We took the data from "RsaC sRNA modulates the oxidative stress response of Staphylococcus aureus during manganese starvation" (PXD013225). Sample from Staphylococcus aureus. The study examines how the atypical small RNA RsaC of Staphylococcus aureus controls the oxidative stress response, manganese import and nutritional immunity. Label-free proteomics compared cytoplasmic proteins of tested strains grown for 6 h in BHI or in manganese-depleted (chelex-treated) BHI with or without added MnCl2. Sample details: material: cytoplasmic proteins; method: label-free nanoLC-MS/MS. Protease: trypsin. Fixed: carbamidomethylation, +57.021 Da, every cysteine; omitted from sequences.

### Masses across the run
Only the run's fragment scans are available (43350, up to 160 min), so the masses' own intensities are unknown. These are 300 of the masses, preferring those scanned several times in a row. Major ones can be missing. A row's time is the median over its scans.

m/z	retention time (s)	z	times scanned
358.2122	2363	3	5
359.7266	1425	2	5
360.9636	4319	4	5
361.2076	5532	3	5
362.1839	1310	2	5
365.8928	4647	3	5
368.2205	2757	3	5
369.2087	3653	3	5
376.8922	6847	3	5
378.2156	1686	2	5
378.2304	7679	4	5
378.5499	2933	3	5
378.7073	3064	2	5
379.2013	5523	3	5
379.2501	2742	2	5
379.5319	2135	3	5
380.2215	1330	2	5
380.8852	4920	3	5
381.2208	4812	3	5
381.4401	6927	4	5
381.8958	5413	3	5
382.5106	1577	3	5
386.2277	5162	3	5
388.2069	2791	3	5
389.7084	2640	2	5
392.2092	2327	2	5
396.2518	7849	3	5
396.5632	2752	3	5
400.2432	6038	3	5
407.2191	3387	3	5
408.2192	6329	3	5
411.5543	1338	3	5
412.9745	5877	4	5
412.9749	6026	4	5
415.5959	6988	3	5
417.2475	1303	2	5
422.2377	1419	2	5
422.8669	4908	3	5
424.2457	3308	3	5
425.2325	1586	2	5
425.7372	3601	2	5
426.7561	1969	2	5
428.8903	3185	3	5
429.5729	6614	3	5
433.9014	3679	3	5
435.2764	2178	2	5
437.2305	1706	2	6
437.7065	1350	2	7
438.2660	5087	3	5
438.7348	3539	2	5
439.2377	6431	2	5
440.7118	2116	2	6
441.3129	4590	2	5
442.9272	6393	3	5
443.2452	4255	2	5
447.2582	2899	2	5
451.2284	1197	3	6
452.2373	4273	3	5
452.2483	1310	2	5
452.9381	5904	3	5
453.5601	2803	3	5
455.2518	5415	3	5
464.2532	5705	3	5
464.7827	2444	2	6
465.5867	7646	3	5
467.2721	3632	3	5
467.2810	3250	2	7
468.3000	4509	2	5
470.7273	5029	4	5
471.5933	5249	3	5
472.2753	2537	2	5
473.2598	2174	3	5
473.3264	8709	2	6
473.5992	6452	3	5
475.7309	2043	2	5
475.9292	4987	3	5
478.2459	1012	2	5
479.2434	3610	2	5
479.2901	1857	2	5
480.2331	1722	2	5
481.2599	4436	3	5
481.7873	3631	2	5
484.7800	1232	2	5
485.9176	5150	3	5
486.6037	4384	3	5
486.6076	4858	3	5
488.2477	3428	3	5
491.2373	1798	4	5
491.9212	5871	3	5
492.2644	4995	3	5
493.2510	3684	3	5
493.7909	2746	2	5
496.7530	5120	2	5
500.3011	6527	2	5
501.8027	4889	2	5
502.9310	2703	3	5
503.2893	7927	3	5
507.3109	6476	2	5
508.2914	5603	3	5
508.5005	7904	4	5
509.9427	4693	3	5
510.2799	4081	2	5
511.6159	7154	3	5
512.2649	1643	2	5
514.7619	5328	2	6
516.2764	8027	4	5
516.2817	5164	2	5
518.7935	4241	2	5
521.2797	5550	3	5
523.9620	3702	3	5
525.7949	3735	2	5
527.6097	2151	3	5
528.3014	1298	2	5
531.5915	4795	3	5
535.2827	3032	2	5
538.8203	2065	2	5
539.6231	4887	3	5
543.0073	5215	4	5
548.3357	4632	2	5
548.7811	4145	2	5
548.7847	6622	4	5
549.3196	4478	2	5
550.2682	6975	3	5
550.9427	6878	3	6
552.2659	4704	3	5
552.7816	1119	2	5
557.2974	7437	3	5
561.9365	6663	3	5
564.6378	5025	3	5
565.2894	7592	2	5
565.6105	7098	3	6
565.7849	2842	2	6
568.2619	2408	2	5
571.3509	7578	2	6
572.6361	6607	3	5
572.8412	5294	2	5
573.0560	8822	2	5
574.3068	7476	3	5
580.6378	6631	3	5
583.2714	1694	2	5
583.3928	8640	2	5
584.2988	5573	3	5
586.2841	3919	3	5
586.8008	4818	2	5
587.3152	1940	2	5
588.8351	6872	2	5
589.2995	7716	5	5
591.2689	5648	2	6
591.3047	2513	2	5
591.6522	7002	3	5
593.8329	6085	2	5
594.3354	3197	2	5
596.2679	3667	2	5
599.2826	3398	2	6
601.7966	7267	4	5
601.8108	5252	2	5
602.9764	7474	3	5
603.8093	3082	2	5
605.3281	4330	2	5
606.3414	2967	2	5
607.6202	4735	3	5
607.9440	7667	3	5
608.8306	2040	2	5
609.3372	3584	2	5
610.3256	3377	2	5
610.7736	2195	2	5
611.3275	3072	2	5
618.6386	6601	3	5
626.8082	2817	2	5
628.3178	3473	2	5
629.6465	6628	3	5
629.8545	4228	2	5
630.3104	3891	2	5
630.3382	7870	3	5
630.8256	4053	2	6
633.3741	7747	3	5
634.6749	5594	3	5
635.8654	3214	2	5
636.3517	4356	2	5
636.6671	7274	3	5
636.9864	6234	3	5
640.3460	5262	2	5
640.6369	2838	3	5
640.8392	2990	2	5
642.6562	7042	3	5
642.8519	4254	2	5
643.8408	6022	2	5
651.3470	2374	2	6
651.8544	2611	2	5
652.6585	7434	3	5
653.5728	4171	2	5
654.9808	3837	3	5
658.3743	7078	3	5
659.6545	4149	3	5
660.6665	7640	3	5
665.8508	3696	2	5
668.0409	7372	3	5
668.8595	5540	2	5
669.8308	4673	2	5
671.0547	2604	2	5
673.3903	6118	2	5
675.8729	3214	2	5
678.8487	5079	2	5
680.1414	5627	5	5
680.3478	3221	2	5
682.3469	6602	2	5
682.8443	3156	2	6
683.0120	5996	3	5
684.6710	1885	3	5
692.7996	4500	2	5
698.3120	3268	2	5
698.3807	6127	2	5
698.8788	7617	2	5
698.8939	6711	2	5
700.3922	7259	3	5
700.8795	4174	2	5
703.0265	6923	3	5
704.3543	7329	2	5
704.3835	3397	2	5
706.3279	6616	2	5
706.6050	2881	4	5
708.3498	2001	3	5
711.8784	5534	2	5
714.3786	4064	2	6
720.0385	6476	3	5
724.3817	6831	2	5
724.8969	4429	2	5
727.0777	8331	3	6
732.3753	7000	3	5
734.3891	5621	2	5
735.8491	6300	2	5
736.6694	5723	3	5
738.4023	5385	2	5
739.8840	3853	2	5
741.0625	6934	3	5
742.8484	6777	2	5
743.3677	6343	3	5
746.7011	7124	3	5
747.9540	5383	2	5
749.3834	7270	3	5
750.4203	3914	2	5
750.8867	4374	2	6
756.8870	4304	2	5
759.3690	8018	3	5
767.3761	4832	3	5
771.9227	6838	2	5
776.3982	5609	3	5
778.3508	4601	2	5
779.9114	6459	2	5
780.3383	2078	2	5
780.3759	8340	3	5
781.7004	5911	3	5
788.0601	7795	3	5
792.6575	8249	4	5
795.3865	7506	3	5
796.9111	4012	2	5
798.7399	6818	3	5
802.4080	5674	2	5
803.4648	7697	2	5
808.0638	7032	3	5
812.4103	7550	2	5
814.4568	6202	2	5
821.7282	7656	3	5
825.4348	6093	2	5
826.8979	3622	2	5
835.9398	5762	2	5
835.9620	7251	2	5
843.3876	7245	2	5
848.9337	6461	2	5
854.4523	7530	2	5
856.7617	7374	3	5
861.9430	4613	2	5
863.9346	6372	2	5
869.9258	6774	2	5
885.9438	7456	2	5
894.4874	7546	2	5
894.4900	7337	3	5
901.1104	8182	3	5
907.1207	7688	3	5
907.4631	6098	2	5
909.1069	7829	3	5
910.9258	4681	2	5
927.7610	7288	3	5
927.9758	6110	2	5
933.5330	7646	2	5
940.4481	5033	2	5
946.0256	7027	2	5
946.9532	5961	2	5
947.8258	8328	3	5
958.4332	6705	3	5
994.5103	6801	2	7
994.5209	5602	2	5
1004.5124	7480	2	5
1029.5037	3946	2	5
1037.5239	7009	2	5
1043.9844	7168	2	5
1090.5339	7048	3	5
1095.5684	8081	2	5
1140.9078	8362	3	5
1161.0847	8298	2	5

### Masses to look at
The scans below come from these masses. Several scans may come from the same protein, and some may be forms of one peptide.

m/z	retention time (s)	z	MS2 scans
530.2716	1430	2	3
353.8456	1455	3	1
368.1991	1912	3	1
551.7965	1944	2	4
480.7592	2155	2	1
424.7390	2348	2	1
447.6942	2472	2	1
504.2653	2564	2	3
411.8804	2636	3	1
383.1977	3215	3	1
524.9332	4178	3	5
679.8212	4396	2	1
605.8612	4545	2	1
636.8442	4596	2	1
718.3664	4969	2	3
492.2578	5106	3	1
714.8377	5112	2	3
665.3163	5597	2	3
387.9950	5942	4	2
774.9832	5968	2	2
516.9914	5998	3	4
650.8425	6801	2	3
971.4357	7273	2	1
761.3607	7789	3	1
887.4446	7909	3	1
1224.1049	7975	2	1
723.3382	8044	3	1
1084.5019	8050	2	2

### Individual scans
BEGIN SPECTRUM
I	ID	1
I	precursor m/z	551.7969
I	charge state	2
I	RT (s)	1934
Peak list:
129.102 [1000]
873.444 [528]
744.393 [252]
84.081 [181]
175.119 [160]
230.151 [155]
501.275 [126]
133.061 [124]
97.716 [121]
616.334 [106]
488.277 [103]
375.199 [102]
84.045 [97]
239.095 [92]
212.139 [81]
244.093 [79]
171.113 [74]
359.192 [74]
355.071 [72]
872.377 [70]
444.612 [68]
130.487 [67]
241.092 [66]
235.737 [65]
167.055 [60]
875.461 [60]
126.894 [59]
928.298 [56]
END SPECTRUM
Sequence: TKEQQLAER, 0.99
Protein: PTS system MurNAc-GlcNAc-specific EIIBC component (SAV0192, Q99X29)
Fragment matches: 873.444 y7 | 744.393 y6 | 84.081 immonium K-NH3 | 175.119 y1 | 230.151 b2 | 501.275 y8++ | 616.334 y5 | 488.277 y4 | 375.199 y3 | 84.045 immonium E-H2O | 212.139 b2-H2O | 359.192 b3

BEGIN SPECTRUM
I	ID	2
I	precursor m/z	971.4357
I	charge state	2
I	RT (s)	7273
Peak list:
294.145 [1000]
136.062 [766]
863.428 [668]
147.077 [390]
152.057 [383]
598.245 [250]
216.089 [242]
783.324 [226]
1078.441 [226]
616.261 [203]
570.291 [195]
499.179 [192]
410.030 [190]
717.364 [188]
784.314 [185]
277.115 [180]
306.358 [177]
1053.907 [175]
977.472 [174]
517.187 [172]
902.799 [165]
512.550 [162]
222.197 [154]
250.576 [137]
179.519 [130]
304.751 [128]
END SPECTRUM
Sequence: no confident match

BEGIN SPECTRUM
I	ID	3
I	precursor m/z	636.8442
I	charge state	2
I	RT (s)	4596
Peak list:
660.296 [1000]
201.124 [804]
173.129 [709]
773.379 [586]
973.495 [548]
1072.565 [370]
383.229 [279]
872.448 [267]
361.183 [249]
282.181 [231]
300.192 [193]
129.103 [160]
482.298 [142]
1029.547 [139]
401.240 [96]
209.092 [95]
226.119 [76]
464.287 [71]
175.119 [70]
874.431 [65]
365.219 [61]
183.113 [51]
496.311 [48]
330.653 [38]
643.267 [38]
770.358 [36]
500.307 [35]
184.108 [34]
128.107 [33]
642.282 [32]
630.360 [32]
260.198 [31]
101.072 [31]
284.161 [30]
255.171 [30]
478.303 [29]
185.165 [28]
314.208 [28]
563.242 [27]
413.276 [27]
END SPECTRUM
Sequence: VSIVEDTPGVTR, 0.90
Protein: GTPase Der (der, P64059)
Fragment matches: 973.495 y9 | 282.181 b3-H2O | 300.192 b3 | 175.119 y1 | 874.431 y8 | 630.360 y6

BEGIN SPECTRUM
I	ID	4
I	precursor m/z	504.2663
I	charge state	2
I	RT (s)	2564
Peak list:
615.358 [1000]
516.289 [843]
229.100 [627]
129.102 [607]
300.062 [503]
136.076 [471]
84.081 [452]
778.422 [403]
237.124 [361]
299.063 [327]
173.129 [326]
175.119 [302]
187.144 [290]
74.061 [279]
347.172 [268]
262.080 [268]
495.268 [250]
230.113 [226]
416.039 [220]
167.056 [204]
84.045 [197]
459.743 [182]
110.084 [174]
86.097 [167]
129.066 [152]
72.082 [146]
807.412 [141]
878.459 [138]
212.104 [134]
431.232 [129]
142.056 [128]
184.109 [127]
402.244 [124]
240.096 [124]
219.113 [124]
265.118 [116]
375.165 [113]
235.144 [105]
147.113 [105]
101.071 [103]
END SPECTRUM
Sequence: AGTYVNQVR, 0.99
Protein: Bifunctional metallophosphatase/5'-nucleotidase (TMSFP482_09130, A0A5S9ETT7)
Fragment matches: 615.358 y5 | 516.289 y4 | 136.076 immonium Y | 778.422 y6 | 237.124 internal TY-CO | 175.119 y1 | 74.061 immonium T | 230.113 b3 | 84.045 immonium Q-NH3 | 459.743 y8-H2O++ | 129.066 b2 | 72.082 immonium V | 212.104 b3-H2O | 431.232 y7-H2O++ | 402.244 y3 | 265.118 internal TY | 375.165 b4-H2O | 101.071 a2

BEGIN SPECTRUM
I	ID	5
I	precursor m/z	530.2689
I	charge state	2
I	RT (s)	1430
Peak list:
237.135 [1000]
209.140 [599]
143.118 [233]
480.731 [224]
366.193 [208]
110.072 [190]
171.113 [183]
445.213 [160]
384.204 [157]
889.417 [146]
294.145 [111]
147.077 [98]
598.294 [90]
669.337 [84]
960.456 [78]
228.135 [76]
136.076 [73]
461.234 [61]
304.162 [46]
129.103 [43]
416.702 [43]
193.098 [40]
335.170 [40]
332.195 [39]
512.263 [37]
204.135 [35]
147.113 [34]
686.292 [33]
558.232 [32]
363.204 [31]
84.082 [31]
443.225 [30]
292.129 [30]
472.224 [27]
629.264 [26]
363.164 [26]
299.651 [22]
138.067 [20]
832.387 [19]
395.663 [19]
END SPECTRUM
Sequence: VAGYAHEQGK, 0.90
Protein: GTPase Der (der, P64059)
Fragment matches: 143.118 a2 | 480.731 y9++ | 110.072 immonium H | 171.113 b2 | 445.213 y8++ | 889.417 y8 | 598.294 y5 | 669.337 y6 | 960.456 y9 | 228.135 b3 | 136.076 immonium Y | 461.234 y4 | 129.103 y1-H2O | 416.702 y7++ | 335.170 y6++ | 332.195 y3 | 204.135 y2 | 147.113 y1 | 84.082 immonium K-NH3 | 443.225 y4-H2O | 292.129 internal AGY | 299.651 y5++

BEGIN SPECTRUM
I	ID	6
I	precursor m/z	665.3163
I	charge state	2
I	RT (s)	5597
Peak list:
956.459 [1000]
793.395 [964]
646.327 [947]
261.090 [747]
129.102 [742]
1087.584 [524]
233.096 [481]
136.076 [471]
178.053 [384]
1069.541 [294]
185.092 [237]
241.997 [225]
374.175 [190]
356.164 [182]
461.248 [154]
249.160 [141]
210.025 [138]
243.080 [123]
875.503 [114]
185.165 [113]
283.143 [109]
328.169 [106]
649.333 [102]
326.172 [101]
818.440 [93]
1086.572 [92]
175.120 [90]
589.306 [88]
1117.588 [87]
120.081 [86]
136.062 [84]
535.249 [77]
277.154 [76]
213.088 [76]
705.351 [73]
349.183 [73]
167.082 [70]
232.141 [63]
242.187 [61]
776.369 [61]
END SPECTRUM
Sequence: EMIYFGQTQGR, 0.99
Protein: Staphopain A (sspP, P65825)
Fragment matches: 956.459 y8 | 793.395 y7 | 646.327 y6 | 261.090 b2 | 233.096 a2 | 136.076 immonium Y | 1069.541 y9 | 374.175 b3 | 356.164 b3-H2O | 461.248 y4 | 249.160 internal IY-CO | 243.080 b2-H2O | 175.120 y1 | 589.306 y5 | 120.081 immonium F | 277.154 internal IY | 232.141 y2 | 776.369 y7-NH3

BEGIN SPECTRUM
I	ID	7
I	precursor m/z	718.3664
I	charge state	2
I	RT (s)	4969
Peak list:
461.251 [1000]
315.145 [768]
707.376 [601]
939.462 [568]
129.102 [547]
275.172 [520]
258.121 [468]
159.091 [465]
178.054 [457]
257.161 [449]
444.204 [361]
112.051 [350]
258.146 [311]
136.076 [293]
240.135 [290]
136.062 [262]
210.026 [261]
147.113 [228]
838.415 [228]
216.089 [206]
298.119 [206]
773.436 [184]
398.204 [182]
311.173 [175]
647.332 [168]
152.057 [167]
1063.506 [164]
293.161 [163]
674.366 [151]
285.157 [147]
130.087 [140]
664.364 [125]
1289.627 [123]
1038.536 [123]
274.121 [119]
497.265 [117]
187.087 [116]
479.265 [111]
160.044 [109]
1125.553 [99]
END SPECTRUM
Sequence: [-17.0265]-QKASVTMPTSFQK, 0.40 or [-17.0265]-QKASVTMPTSQFK, 0.35
Two adjacent residues could be the other way round.
Fragment matches under the best match: 707.376 y6 | 939.462 y8 | 129.102 y1-H2O | 275.172 y2 | 257.161 y2-H2O | 258.146 y2-NH3 | 240.135 b2 | 147.113 y1 | 838.415 y7 | 398.204 b4 | 311.173 b3 | 293.161 b3-H2O | 130.087 y1-NH3 | 1289.627 b12 | 1038.536 y9 | 479.265 b5-H2O | 1125.553 y10

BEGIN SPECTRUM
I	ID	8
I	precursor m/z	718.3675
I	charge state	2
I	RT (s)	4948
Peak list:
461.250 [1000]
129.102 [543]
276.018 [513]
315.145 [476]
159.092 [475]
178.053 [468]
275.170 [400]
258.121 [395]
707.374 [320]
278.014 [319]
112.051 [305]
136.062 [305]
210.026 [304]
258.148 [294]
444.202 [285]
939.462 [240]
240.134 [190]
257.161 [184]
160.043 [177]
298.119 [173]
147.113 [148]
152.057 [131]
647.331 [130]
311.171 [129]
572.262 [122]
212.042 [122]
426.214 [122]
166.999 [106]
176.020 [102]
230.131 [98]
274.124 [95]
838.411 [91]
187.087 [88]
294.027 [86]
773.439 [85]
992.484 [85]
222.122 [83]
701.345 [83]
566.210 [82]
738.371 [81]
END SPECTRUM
Sequence: [-17.0265]-QKASVTMPTSQFK, 0.80 or [-17.0265]-QKASVTMPTSFQK, 0.10
Two adjacent residues could be the other way round.
Protein: Staphopain A (sspP, P65825), if the peptide is right
Fragment matches under the best match: 129.102 y1-H2O | 707.374 y6 | 939.462 y8 | 240.134 b2 | 147.113 y1 | 311.171 b3 | 838.411 y7 | 222.122 b2-H2O

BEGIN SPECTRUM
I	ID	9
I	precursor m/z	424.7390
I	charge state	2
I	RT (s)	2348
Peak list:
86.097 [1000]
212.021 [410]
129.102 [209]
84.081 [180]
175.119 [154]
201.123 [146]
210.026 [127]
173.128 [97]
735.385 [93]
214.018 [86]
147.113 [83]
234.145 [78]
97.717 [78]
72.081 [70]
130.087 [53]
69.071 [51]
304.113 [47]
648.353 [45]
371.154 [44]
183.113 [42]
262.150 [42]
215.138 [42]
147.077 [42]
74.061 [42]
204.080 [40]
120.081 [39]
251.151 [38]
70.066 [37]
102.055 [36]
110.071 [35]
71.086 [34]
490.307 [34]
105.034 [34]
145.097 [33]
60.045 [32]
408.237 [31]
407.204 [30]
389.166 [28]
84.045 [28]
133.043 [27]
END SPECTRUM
Sequence: ISEATISK, 0.65
Protein: MalR (malR, H9CW59), if the peptide is right
Fragment matches: 86.097 immonium L/I | 129.102 y1-H2O | 84.081 immonium K-NH3 | 201.123 b2 | 173.128 a2 | 735.385 y7 | 147.113 y1 | 234.145 y2 | 130.087 y1-NH3 | 648.353 y6 | 183.113 b2-H2O | 215.138 internal TI | 74.061 immonium T | 251.151 y5-H2O++ | 102.055 immonium E | 60.045 immonium S | 389.166 internal SEAT | 84.045 immonium E-H2O

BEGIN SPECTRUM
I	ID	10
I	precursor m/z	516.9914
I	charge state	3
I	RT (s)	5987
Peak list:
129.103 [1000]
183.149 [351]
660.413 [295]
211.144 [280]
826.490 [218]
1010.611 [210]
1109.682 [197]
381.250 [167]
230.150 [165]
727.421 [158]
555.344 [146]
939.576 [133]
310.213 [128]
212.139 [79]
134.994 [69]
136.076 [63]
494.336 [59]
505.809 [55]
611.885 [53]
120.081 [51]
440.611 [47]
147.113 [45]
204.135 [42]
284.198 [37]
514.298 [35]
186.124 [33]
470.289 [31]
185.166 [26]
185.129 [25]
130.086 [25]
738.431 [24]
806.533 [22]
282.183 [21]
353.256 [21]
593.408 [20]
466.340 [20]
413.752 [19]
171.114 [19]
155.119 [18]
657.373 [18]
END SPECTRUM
Sequence: TKPIVAIVGRPNVGK, 0.99
Protein: GTPase Der (der, P64059)
Fragment matches: 129.103 y1-H2O | 183.149 internal PI-CO | 660.413 y13++ | 211.144 internal PI | 826.490 y8 | 1010.611 y10 | 1109.682 y11 | 381.250 internal PIVA | 230.150 b2 | 727.421 y7 | 555.344 y11++ | 939.576 y9 | 310.213 internal PIV | 212.139 b2-H2O | 494.336 internal PIVAI | 505.809 y10++ | 611.885 y12++ | 440.611 y13+++ | 147.113 y1 | 204.135 y2 | 284.198 internal IVA | 514.298 y5 | 186.124 y2-H2O | 470.289 y9++ | 185.129 internal AI | 130.086 y1-NH3 | 413.752 y8++ | 171.114 internal VA

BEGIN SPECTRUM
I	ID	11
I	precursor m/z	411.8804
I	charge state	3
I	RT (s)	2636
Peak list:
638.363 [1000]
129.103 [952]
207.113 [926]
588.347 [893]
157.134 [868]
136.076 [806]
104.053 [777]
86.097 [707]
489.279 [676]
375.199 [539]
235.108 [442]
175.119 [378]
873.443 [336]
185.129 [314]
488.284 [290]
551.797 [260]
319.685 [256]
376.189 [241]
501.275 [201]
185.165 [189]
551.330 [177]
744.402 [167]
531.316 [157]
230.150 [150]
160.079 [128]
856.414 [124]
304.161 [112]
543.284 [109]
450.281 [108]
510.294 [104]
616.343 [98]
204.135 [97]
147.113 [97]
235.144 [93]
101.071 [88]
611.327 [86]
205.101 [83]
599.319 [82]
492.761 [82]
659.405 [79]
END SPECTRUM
Against scan 1, the neutral mass is about 131.04 Da heavier. Shared peaks include scan 1's y1, y3, y4, y5, y6, y7 and y8++.
Sequence: MTKEQQLAER, 0.99
Protein: PTS system MurNAc-GlcNAc-specific EIIBC component (SAV0192, Q99X29)
Fragment matches: 104.053 immonium M | 86.097 immonium L/I | 375.199 y3 | 175.119 y1 | 873.443 y7 | 488.284 y4 | 551.797 y9++ | 501.275 y8++ | 744.402 y6 | 856.414 y7-NH3 | 304.161 y2 | 543.284 y9-NH3++ | 616.343 y5 | 101.071 immonium Q | 205.101 a2 | 599.319 y5-NH3 | 492.761 y8-NH3++

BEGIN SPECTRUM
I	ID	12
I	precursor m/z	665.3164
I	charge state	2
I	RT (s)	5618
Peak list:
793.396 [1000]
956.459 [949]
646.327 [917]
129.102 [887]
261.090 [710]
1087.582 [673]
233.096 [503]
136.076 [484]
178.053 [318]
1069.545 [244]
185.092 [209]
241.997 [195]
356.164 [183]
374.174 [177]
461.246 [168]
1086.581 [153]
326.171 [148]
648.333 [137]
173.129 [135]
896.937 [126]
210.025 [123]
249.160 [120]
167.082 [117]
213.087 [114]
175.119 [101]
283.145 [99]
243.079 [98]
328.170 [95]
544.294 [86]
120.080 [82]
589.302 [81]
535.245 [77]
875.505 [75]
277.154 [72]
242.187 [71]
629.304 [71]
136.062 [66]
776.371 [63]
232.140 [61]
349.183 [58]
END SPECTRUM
The same precursor as scan 6 and at about the same time. The peaks in common include that scan's y1, y2, y4, y5, y6, y7, y8 and y9.
Sequence: EMIYFGQTQGR, 0.99
Protein: Staphopain A (sspP, P65825)
Fragment matches: 793.396 y7 | 956.459 y8 | 646.327 y6 | 261.090 b2 | 233.096 a2 | 136.076 immonium Y | 1069.545 y9 | 356.164 b3-H2O | 374.174 b3 | 461.246 y4 | 249.160 internal IY-CO | 175.119 y1 | 243.079 b2-H2O | 120.080 immonium F | 589.302 y5 | 277.154 internal IY | 629.304 y6-NH3 | 776.371 y7-NH3 | 232.140 y2

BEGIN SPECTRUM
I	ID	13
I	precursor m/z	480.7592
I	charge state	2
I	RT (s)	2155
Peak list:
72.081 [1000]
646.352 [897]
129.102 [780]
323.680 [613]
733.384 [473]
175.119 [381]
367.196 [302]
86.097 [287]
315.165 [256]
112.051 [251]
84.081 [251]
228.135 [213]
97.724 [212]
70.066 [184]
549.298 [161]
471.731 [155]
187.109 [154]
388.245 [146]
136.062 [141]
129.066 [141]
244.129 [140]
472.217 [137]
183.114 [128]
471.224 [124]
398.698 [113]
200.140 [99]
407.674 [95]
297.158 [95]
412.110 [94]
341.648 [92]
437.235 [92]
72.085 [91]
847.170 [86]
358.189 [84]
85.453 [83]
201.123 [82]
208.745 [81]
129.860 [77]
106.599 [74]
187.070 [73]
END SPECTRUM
Sequence: AGVSPSTVSR, 0.99
Protein: MalR (malR, H9CW59)
Fragment matches: 72.081 immonium V | 646.352 y6 | 323.680 y6++ | 733.384 y7 | 175.119 y1 | 367.196 y7++ | 315.165 b4 | 228.135 b3 | 70.066 immonium P | 549.298 y5 | 187.109 internal VS | 129.066 b2 | 244.129 internal GVS | 183.114 internal TV-H2O | 200.140 a3 | 297.158 b4-H2O | 358.189 y7-H2O++ | 201.123 internal TV

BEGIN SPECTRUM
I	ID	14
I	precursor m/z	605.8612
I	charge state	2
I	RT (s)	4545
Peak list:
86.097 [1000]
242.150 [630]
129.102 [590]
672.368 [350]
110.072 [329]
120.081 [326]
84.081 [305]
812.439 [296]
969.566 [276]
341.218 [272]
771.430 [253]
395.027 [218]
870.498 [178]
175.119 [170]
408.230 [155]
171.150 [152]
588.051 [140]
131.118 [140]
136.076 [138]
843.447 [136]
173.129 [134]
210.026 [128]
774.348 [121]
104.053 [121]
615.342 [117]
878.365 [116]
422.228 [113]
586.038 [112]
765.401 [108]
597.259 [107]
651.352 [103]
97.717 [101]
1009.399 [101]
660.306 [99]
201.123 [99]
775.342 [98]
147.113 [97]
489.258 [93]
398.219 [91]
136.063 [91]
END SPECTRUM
Sequence: IQVVVGPGTVNK, 0.99
Protein: PTS system MurNAc-GlcNAc-specific EIIBC component (SAV0192, Q99X29)
Fragment matches: 86.097 immonium L/I | 242.150 b2 | 129.102 y1-H2O | 672.368 y7 | 84.081 immonium K-NH3 | 969.566 y10 | 341.218 b3 | 771.430 y8 | 870.498 y9 | 615.342 y6 | 147.113 y1

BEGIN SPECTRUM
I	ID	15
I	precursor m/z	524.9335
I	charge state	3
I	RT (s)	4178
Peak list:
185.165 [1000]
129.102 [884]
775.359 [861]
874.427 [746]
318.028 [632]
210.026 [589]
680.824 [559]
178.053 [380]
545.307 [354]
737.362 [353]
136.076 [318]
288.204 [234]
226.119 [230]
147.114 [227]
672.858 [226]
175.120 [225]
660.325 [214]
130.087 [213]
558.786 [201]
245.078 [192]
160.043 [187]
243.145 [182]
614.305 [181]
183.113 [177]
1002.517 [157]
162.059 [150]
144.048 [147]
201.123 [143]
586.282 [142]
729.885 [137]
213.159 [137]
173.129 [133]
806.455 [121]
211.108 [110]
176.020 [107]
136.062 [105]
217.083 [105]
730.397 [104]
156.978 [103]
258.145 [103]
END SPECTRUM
Sequence: VLDENKVDDQELR, 0.99
Protein: PTS system MurNAc-GlcNAc-specific EIIBC component (SAV0192, Q99X29)
Fragment matches: 185.165 a2 | 775.359 y6 | 874.427 y7 | 680.824 y11++ | 545.307 y4 | 737.362 y12++ | 288.204 y2 | 175.120 y1 | 660.325 y5 | 558.786 y9++ | 245.078 internal DE | 243.145 internal NK | 614.305 y10-H2O++ | 1002.517 y8 | 213.159 b2 | 217.083 internal DE-CO

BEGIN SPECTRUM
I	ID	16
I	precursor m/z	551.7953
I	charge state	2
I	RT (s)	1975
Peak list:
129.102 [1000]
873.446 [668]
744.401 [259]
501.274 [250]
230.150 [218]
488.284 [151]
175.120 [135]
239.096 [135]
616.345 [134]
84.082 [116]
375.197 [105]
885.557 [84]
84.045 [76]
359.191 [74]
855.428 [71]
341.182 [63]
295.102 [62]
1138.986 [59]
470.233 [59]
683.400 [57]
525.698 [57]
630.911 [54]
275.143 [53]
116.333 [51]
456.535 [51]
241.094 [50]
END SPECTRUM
Same precursor as scan 1. Recurring here: scan 1's b3, y1, y3, y4, y5, y6, y7 and y8++.
Sequence: TKEQQLAER, 0.99
Protein: PTS system MurNAc-GlcNAc-specific EIIBC component (SAV0192, Q99X29)
Fragment matches: 873.446 y7 | 744.401 y6 | 501.274 y8++ | 230.150 b2 | 488.284 y4 | 175.120 y1 | 616.345 y5 | 84.082 immonium K-NH3 | 375.197 y3 | 84.045 immonium E-H2O | 359.191 b3 | 855.428 y7-H2O | 341.182 b3-H2O

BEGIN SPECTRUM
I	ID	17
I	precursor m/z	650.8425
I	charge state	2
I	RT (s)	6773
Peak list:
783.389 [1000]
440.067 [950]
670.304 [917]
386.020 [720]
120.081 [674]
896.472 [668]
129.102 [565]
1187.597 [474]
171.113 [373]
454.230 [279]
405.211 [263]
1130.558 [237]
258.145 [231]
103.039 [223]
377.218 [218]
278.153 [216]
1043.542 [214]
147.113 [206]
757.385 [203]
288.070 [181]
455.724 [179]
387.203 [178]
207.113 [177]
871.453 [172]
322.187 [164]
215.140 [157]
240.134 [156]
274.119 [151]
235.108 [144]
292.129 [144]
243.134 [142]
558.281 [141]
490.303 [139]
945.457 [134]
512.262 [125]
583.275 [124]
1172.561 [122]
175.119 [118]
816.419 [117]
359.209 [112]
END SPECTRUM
Sequence: IGSFLLSESGYK, 0.99
Protein: Conserved virulence factor B (cvfB, Q99U93)
Fragment matches: 783.389 y7 | 670.304 y6 | 120.081 immonium F | 896.472 y8 | 129.102 y1-H2O | 1187.597 y11 | 171.113 b2 | 454.230 y4 | 405.211 b4 | 258.145 b3 | 377.218 a4 | 1043.542 y9 | 147.113 y1 | 387.203 b4-H2O | 207.113 internal SF-CO | 240.134 b3-H2O | 274.119 internal GSF-H2O | 235.108 internal SF | 292.129 internal GSF | 583.275 y5

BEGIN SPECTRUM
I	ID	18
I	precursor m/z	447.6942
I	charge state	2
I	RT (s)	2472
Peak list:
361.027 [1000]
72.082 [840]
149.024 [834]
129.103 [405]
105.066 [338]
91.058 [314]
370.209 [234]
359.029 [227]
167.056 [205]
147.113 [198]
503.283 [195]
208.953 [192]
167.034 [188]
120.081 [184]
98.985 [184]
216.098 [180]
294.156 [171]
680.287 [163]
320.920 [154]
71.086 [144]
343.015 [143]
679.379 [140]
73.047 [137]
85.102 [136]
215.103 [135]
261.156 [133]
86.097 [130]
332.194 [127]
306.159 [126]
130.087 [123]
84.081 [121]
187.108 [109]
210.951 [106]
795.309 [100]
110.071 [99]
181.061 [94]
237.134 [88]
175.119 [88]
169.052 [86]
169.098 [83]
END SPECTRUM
Sequence: VDNMEMR, 0.98
Protein: GTPase Der (der, P64059)
Fragment matches: 72.082 immonium V | 680.287 y5 | 215.103 b2 | 306.159 y2 | 187.108 a2 | 795.309 y6 | 175.119 y1

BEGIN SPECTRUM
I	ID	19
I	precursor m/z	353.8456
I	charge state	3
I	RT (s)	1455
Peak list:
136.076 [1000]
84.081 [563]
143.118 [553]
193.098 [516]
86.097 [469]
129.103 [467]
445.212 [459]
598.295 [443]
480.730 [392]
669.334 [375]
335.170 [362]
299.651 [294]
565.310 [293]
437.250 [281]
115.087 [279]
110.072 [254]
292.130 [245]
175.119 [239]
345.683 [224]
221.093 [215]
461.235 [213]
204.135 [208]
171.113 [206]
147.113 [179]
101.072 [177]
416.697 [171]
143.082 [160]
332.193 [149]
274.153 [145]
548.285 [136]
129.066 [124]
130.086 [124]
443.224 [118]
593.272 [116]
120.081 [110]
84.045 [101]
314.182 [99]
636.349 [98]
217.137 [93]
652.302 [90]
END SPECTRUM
Same neutral mass as scan 5, in a different charge state and at about the same time. Recurring here: that scan's y4, y5, y5++, y6, y6++, y7++, y8++ and y9++.
Sequence: VAGYAHEQGK, 0.99
Protein: GTPase Der (der, P64059)
Fragment matches: 136.076 immonium Y | 84.081 immonium K-NH3 | 143.118 a2 | 193.098 internal GY-CO | 129.103 y1-H2O | 445.212 y8++ | 598.295 y5 | 480.730 y9++ | 669.334 y6 | 335.170 y6++ | 299.651 y5++ | 110.072 immonium H | 292.130 internal AGY | 221.093 internal GY | 461.235 y4 | 204.135 y2 | 171.113 b2 | 147.113 y1 | 101.072 immonium Q | 416.697 y7++ | 332.193 y3 | 129.066 internal AG | 130.086 y1-NH3 | 443.224 y4-H2O | 84.045 immonium E-H2O | 314.182 y3-H2O | 652.302 y6-NH3

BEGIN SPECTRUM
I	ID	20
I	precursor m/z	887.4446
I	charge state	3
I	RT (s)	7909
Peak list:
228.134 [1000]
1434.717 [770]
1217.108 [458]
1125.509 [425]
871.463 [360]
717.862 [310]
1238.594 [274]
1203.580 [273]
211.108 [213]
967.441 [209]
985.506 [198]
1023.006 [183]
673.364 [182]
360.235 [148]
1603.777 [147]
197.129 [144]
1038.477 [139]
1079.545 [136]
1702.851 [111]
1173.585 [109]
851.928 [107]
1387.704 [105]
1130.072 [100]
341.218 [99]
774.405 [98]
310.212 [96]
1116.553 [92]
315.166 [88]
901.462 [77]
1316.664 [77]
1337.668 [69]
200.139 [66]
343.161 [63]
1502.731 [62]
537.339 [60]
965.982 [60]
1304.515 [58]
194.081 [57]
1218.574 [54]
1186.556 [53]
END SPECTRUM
Sequence: VQSSTLNEVVTDAISMNPTPTDKGR, 0.99
Protein: GTPase Der (der, P64059)
Fragment matches: 228.134 b2 | 1217.108 y23++ | 871.463 y8 | 1203.580 y11 | 211.108 b2-NH3 | 985.506 y9 | 1023.006 y19++ | 673.364 y6 | 360.235 y3 | 1603.777 y15 | 1079.545 y20++ | 1702.851 y16 | 1173.585 y22++ | 851.928 y16++ | 1387.704 y13 | 1130.072 y21++ | 774.405 y7 | 1116.553 y10 | 315.166 b3 | 901.462 y17++ | 1316.664 y12 | 200.139 a2 | 343.161 internal NEV | 1502.731 y14 | 965.982 y18++ | 1186.556 y11-NH3
Probable co-eluting peptide: LNIPVISAGMDTVTESK, 2+, precursor 887.97. Ions: 341.218 b3 | 537.339 b5 | 967.441 y9 | 1038.477 y10 | 1125.509 y11 | 1238.594 y12 | 1337.668 y13 | 1434.717 y14

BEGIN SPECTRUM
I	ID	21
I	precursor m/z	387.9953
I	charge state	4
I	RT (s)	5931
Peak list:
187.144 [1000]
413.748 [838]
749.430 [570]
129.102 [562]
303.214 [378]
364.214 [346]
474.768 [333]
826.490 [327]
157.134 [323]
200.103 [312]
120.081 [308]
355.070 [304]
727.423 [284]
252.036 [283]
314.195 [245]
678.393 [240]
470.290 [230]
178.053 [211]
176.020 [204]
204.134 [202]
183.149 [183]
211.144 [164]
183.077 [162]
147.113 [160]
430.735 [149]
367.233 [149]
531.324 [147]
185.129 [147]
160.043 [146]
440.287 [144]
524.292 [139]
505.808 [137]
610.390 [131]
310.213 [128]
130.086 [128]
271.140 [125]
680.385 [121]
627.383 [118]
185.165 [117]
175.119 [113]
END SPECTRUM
The same neutral mass as scan 10, in a different charge state. The peaks in common include scan 10's y1, y2, y7, y8, y8++, y9++ and y10++.
Sequence: TKPIVAIVGRPNVGK, 0.99
Protein: GTPase Der (der, P64059)
Fragment matches: 413.748 y8++ | 129.102 y1-H2O | 364.214 y7++ | 826.490 y8 | 727.423 y7 | 470.290 y9++ | 204.134 y2 | 147.113 y1 | 440.287 b4 | 505.808 y10++ | 610.390 b6 | 310.213 internal PIV | 130.086 y1-NH3 | 271.140 internal NVG

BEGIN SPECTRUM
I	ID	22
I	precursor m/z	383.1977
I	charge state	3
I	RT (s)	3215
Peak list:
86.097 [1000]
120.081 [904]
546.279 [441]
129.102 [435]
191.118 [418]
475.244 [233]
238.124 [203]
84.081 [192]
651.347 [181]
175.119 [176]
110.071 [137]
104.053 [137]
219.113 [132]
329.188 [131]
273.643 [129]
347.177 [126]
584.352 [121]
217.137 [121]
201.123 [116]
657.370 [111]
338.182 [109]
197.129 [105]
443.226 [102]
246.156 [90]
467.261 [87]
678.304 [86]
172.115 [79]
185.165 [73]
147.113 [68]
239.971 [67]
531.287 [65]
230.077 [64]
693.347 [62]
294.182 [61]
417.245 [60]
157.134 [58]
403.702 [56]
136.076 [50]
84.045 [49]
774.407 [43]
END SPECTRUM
Sequence: MIEDKNLER, 0.98
Protein: Glycosyl transferase family 1 (CNH36_05185, A0AAU8WNK0)
Fragment matches: 86.097 immonium L/I | 84.081 immonium K-NH3 | 175.119 y1 | 104.053 immonium M | 217.137 a2 | 443.226 y7-H2O++ | 531.287 y4 | 417.245 y3 | 84.045 immonium E-H2O | 774.407 y6

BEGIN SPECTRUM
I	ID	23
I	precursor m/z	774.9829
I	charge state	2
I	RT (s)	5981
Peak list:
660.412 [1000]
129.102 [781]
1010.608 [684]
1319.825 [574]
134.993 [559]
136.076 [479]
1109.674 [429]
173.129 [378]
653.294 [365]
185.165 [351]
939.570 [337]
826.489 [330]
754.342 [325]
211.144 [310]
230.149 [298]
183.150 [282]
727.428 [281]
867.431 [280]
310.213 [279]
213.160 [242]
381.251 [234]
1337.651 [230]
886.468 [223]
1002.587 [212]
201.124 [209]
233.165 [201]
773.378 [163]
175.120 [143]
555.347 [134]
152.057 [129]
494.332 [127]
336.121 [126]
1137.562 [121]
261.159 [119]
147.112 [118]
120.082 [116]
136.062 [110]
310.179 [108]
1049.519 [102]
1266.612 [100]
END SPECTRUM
Same neutral mass as scan 21, at another charge. Recurring here: scan 21's y1, y7 and y8.
Sequence: TKPIVAIVGRPNVGK, 0.99
Protein: GTPase Der (der, P64059)
Fragment matches: 660.412 y13++ | 129.102 y1-H2O | 1010.608 y10 | 1319.825 y13 | 1109.674 y11 | 939.570 y9 | 826.489 y8 | 230.149 b2 | 727.428 y7 | 310.213 internal PIV | 381.251 internal PIVA | 555.347 y11++ | 494.332 internal PIVAI | 147.112 y1 | 310.179 b3-NH3
Probable co-eluting peptide: VIAEGNVITPDMYK, 2+, precursor 775.40. Ions: 213.160 b2 | 653.294 y5 | 754.342 y6 | 867.431 y7 | 1137.562 y10

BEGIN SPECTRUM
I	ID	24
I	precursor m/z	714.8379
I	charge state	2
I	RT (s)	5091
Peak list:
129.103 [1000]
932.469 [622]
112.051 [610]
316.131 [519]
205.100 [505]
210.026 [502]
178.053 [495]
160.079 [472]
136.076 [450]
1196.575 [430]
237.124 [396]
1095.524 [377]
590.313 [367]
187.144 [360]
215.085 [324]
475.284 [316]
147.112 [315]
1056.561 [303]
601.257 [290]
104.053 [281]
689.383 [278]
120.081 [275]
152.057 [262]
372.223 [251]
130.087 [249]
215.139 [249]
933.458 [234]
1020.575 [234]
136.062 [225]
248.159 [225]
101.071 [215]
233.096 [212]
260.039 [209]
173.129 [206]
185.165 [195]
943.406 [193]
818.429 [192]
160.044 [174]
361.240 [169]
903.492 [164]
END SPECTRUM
Sequence: MTTYNEVDNLTK, 0.99
Protein: Staphopain A (sspP, P65825)
Fragment matches: 129.103 y1-H2O | 932.469 y8 | 316.131 b3-H2O | 205.100 a2 | 136.076 immonium Y | 1196.575 y10 | 1095.524 y9 | 590.313 y5 | 187.144 internal LT-CO | 215.085 b2-H2O | 475.284 y4 | 147.112 y1 | 104.053 immonium M | 689.383 y6 | 130.087 y1-NH3 | 215.139 internal LT | 248.159 y2 | 233.096 b2 | 818.429 y7 | 361.240 y3

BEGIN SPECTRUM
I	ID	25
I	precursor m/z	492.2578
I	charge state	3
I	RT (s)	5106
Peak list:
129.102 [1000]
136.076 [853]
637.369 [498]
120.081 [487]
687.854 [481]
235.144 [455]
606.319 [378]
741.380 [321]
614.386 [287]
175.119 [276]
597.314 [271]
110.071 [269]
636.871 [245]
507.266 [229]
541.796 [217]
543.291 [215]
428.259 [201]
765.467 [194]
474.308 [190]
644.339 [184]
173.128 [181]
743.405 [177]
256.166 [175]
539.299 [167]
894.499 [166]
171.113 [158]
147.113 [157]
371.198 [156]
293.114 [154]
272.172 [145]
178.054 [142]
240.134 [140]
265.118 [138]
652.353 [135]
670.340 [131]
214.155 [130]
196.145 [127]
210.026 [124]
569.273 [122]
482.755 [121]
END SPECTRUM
Sequence: VYESTEKYSVLR with an M+1 precursor, 0.99
Protein: GTPase Der (der, P64059)
Fragment matches: 136.076 immonium Y | 637.369 y5 | 687.854 y11++ | 235.144 a2 | 606.319 y10++ | 175.119 y1 | 597.314 y10-H2O++ | 541.796 y9++ | 765.467 y6 | 474.308 y4 | 894.499 y7

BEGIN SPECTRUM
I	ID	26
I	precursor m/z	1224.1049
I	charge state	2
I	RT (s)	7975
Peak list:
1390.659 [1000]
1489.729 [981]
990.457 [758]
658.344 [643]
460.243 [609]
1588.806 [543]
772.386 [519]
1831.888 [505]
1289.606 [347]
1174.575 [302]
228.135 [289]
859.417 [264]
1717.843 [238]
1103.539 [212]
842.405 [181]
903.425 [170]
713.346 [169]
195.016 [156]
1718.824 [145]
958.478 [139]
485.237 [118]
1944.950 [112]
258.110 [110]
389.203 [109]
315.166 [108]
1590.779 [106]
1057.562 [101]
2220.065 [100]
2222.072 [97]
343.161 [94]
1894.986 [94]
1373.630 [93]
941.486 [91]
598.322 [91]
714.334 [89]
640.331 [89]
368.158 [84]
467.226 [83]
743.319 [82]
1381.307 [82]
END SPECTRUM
Against scan 20, this peptide measures about 213.12 Da lighter. Shared peaks include scan 20's b2 and b3. Shifted by that mass: that scan's y6 to 460.243 (y4 here), y8 to 658.344 (y6 here), y9 to 772.386 (y7 here), y10 to 903.425 (y8 here), y11 to 990.457 (y9 here).
Sequence: VQSSTLNEVVTDAISMNPTPTDK, 0.99
Protein: GTPase Der (der, P64059)
Fragment matches: 1390.659 y13 | 1489.729 y14 | 990.457 y9 | 658.344 y6 | 460.243 y4 | 1588.806 y15 | 772.386 y7 | 1831.888 y17 | 1289.606 y12 | 1174.575 y11 | 228.135 b2 | 859.417 b8 | 1717.843 y16 | 1103.539 y10 | 842.405 b8-NH3 | 903.425 y8 | 713.346 b7-NH3 | 958.478 b9 | 485.237 b5-H2O | 1944.950 y18 | 389.203 internal SSTL | 315.166 b3 | 1057.562 b10 | 2220.065 y21 | 343.161 internal NEV | 1373.630 y13-NH3 | 598.322 b6-H2O | 640.331 y6-H2O

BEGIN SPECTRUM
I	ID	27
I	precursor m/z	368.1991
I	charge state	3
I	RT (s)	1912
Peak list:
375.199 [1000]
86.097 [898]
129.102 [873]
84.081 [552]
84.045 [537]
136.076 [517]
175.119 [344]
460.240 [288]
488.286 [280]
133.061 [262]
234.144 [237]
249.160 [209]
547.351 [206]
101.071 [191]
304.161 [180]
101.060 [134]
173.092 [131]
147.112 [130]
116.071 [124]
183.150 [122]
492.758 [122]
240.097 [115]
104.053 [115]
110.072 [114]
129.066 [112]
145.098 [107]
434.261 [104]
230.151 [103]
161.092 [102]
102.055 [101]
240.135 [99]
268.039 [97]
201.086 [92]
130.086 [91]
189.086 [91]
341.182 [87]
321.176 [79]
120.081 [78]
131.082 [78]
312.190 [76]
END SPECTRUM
The same neutral mass as scan 16, at another charge. Recurring here: that scan's b2, y1, y3 and y4.
Sequence: TKEQQLAER, 0.98
Protein: PTS system MurNAc-GlcNAc-specific EIIBC component (SAV0192, Q99X29)
Fragment matches: 375.199 y3 | 86.097 immonium L/I | 84.081 immonium K-NH3 | 84.045 immonium E-H2O | 175.119 y1 | 488.286 y4 | 101.071 immonium Q | 304.161 y2 | 492.758 y8-NH3++ | 230.151 b2 | 102.055 immonium E | 341.182 b3-H2O

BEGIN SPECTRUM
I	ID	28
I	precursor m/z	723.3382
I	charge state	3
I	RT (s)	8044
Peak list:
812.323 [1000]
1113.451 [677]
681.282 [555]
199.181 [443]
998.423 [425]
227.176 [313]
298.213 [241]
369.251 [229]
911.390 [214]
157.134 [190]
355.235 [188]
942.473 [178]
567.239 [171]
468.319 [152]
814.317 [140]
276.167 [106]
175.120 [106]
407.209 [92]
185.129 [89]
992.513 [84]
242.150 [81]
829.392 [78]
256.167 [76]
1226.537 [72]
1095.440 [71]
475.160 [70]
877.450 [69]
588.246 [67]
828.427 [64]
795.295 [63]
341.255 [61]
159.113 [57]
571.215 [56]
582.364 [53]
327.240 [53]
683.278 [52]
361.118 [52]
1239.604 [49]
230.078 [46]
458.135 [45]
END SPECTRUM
Sequence: IIAAVGGMDNIDSVMNCMTR, 0.99
Protein: PTS system MurNAc-GlcNAc-specific EIIBC component (SAV0192, Q99X29)
Fragment matches: 812.323 y6 | 1113.451 y9 | 681.282 y5 | 199.181 a2 | 998.423 y8 | 227.176 b2 | 298.213 b3 | 369.251 b4 | 911.390 y7 | 157.134 internal IA-CO | 355.235 internal IAAV | 942.473 b10 | 567.239 y4 | 468.319 b5 | 276.167 y2 | 175.120 y1 | 407.209 y3 | 185.129 internal IA | 242.150 internal AAV | 256.167 internal IAA | 1226.537 y10 | 1095.440 y9-H2O | 828.427 b9 | 795.295 y6-NH3 | 341.255 a4 | 582.364 b7 | 361.118 internal MDN | 1239.604 b13-H2O | 230.078 internal DN

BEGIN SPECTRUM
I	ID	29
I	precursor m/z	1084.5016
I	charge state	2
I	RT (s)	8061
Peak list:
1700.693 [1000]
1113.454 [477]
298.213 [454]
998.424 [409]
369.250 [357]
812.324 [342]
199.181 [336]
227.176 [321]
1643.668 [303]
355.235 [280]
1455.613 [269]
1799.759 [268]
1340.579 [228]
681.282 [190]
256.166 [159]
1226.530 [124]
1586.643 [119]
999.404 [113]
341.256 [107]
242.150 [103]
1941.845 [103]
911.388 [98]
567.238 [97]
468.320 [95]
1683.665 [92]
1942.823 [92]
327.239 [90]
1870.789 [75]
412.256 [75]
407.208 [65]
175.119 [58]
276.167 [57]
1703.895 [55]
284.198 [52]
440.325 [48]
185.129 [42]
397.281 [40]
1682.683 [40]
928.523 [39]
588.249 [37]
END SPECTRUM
The same neutral mass as scan 28, at another charge and at about the same time. The peaks in common include scan 28's y3, y4, y5, y6, y7, y8, y9 and y10.
Sequence: IIAAVGGMDNIDSVMNCMTR, 0.99
Protein: PTS system MurNAc-GlcNAc-specific EIIBC component (SAV0192, Q99X29)
Fragment matches: 1700.693 y15 | 1113.454 y9 | 298.213 b3 | 998.424 y8 | 369.250 b4 | 812.324 y6 | 199.181 a2 | 227.176 b2 | 1643.668 y14 | 355.235 internal IAAV | 1455.613 y12 | 1799.759 y16 | 1340.579 y11 | 681.282 y5 | 256.166 internal IAA | 1226.530 y10 | 1586.643 y13 | 341.256 a4 | 242.150 internal AAV | 1941.845 y18 | 911.388 y7 | 567.238 y4 | 468.320 b5 | 1683.665 y15-NH3 | 1870.789 y17 | 407.208 y3 | 175.119 y1 | 276.167 y2 | 440.325 a5 | 185.129 internal IA | 1682.683 y15-H2O

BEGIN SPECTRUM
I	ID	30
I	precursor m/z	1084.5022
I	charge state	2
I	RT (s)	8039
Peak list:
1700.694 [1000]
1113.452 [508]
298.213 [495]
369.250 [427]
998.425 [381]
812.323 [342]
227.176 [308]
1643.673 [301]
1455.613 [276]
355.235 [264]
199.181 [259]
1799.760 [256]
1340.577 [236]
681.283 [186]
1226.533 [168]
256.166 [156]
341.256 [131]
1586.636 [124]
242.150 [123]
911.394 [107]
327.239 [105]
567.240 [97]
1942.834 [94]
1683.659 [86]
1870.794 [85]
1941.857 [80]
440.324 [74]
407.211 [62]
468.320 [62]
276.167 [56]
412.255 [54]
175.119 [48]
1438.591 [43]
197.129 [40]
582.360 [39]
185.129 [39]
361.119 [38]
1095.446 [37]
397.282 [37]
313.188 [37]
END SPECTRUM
The same precursor as scan 29 and at about the same time. Shared peaks include scan 29's y10, y11, y12, y13, y14, y15, y16 and y17.
Sequence: IIAAVGGMDNIDSVMNCMTR, 0.99
Protein: PTS system MurNAc-GlcNAc-specific EIIBC component (SAV0192, Q99X29)
Fragment matches: 1700.694 y15 | 1113.452 y9 | 298.213 b3 | 369.250 b4 | 998.425 y8 | 812.323 y6 | 227.176 b2 | 1643.673 y14 | 1455.613 y12 | 355.235 internal IAAV | 199.181 a2 | 1799.760 y16 | 1340.577 y11 | 681.283 y5 | 1226.533 y10 | 256.166 internal IAA | 341.256 a4 | 1586.636 y13 | 242.150 internal AAV | 911.394 y7 | 567.240 y4 | 1683.659 y15-NH3 | 1870.794 y17 | 440.324 a5 | 407.211 y3 | 468.320 b5 | 276.167 y2 | 175.119 y1 | 1438.591 y12-NH3 | 582.360 b7 | 185.129 internal IA | 361.119 internal MDN | 1095.446 y9-H2O

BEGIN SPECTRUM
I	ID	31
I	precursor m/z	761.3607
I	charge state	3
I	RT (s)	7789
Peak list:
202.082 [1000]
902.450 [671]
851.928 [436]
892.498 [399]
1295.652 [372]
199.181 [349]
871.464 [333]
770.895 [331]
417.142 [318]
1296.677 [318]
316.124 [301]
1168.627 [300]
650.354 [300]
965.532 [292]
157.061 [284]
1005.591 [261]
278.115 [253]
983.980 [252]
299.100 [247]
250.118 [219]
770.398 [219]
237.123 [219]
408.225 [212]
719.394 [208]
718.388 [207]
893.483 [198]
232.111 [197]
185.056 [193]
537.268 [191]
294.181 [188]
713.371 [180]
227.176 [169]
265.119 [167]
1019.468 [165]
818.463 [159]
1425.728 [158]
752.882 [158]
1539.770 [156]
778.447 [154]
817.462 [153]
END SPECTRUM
Sequence: SNNYTYNEQYINKLENFK, 0.99
Protein: Staphopain A (sspP, P65825)
Fragment matches: 202.082 b2 | 902.450 y14++ | 851.928 y13++ | 892.498 y7 | 770.895 y12++ isotope | 1296.677 y10 | 316.124 b3 | 1168.627 y9 | 650.354 y5 | 1005.591 y8 | 278.115 internal NY | 983.980 y15++ | 299.100 b3-NH3 | 250.118 internal NY-CO | 770.398 y12++ | 237.123 internal YT-CO | 408.225 y3 | 185.056 b2-NH3 | 537.268 y4 | 294.181 y2 | 713.371 y11++ | 265.119 internal YT | 1425.728 y11 | 1539.770 y12 | 778.447 y6

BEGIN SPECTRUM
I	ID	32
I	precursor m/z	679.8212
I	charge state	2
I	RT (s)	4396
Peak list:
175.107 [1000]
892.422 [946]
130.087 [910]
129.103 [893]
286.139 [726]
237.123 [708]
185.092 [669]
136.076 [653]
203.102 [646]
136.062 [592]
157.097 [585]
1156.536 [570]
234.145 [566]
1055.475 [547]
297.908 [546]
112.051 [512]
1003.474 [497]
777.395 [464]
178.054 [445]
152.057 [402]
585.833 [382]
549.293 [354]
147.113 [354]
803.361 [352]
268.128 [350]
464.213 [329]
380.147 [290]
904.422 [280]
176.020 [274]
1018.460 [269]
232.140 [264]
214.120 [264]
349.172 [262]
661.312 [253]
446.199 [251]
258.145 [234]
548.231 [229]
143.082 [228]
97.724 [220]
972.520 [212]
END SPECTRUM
Sequence: TTTYDVESIDSK, 0.99
Protein: Bifunctional metallophosphatase/5'-nucleotidase (TMSFP482_09130, A0A5S9ETT7)
Fragment matches: 175.107 a2 | 892.422 y8 | 130.087 y1-NH3 | 129.103 y1-H2O | 286.139 b3-H2O | 185.092 b2-H2O | 136.076 immonium Y | 203.102 b2 | 1156.536 y10 | 234.145 y2 | 777.395 y7 | 549.293 y5 | 147.113 y1 | 380.147 internal TYD | 349.172 y3

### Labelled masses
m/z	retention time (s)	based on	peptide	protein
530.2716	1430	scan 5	VAGYAHEQGK	der
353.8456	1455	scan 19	VAGYAHEQGK	der
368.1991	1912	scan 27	TKEQQLAER	SAV0192
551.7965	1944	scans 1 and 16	TKEQQLAER	SAV0192
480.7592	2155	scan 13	AGVSPSTVSR	malR
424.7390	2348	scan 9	ISEATISK (uncertain)	malR, if the peptide is right
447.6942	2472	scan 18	VDNMEMR	der
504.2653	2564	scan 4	AGTYVNQVR	Bifunctional metallophosphatase/5'-nucleotidase (A0A5S9ETT7)
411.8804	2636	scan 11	MTKEQQLAER	SAV0192
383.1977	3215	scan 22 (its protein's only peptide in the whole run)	MIEDKNLER	Glycosyl transferase family 1 (A0AAU8WNK0) (rests on one peptide)
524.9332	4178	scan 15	VLDENKVDDQELR	SAV0192
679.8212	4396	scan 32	TTTYDVESIDSK	Bifunctional metallophosphatase/5'-nucleotidase (A0A5S9ETT7)
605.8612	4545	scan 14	IQVVVGPGTVNK	SAV0192
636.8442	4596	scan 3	VSIVEDTPGVTR	der
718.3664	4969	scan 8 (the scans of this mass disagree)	[-17.0265]-QKASVTMPTSQFK (uncertain)	sspP, if the peptide is right
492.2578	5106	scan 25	VYESTEKYSVLR with an M+1 precursor	der
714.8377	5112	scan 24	MTTYNEVDNLTK	sspP
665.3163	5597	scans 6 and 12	EMIYFGQTQGR	sspP
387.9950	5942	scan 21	TKPIVAIVGRPNVGK	der
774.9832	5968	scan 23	TKPIVAIVGRPNVGK	der
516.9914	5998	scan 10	TKPIVAIVGRPNVGK	der
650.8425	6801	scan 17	IGSFLLSESGYK	cvfB
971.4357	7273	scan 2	not assigned	-
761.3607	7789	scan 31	SNNYTYNEQYINKLENFK	sspP
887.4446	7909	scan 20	VQSSTLNEVVTDAISMNPTPTDKGR	der
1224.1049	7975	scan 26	VQSSTLNEVVTDAISMNPTPTDK	der
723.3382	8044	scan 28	IIAAVGGMDNIDSVMNCMTR	SAV0192
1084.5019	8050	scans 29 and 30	IIAAVGGMDNIDSVMNCMTR	SAV0192

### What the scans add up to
- Scans 1, 11, 14, 15, 16, 27, 28, 29 and 30: 5 peptides of PTS system MurNAc-GlcNAc-specific EIIBC component (SAV0192, Q99X29). These scans cover residues 1-30, 35-47 and 61-72 of its 484 residues.
- Scans 3, 5, 10, 18, 19, 20, 21, 23, 25 and 26: 7 peptides of GTPase Der (der, P64059). These scans cover residues 2-16, 28-39, 121-127, 239-250, 278-287 and 354-378 of its 436 residues.
- Scans 4 and 32: 2 peptides of Bifunctional metallophosphatase/5'-nucleotidase (TMSFP482_09130, A0A5S9ETT7). These scans cover residues 34-42 and 267-278 of its 504 residues.
- Scans 6, 12, 24 and 31: 3 peptides of Staphopain A (sspP, P65825). These scans cover residues 210-227, 283-293 and 301-312 of its 388 residues. Scan 8 may belong here too.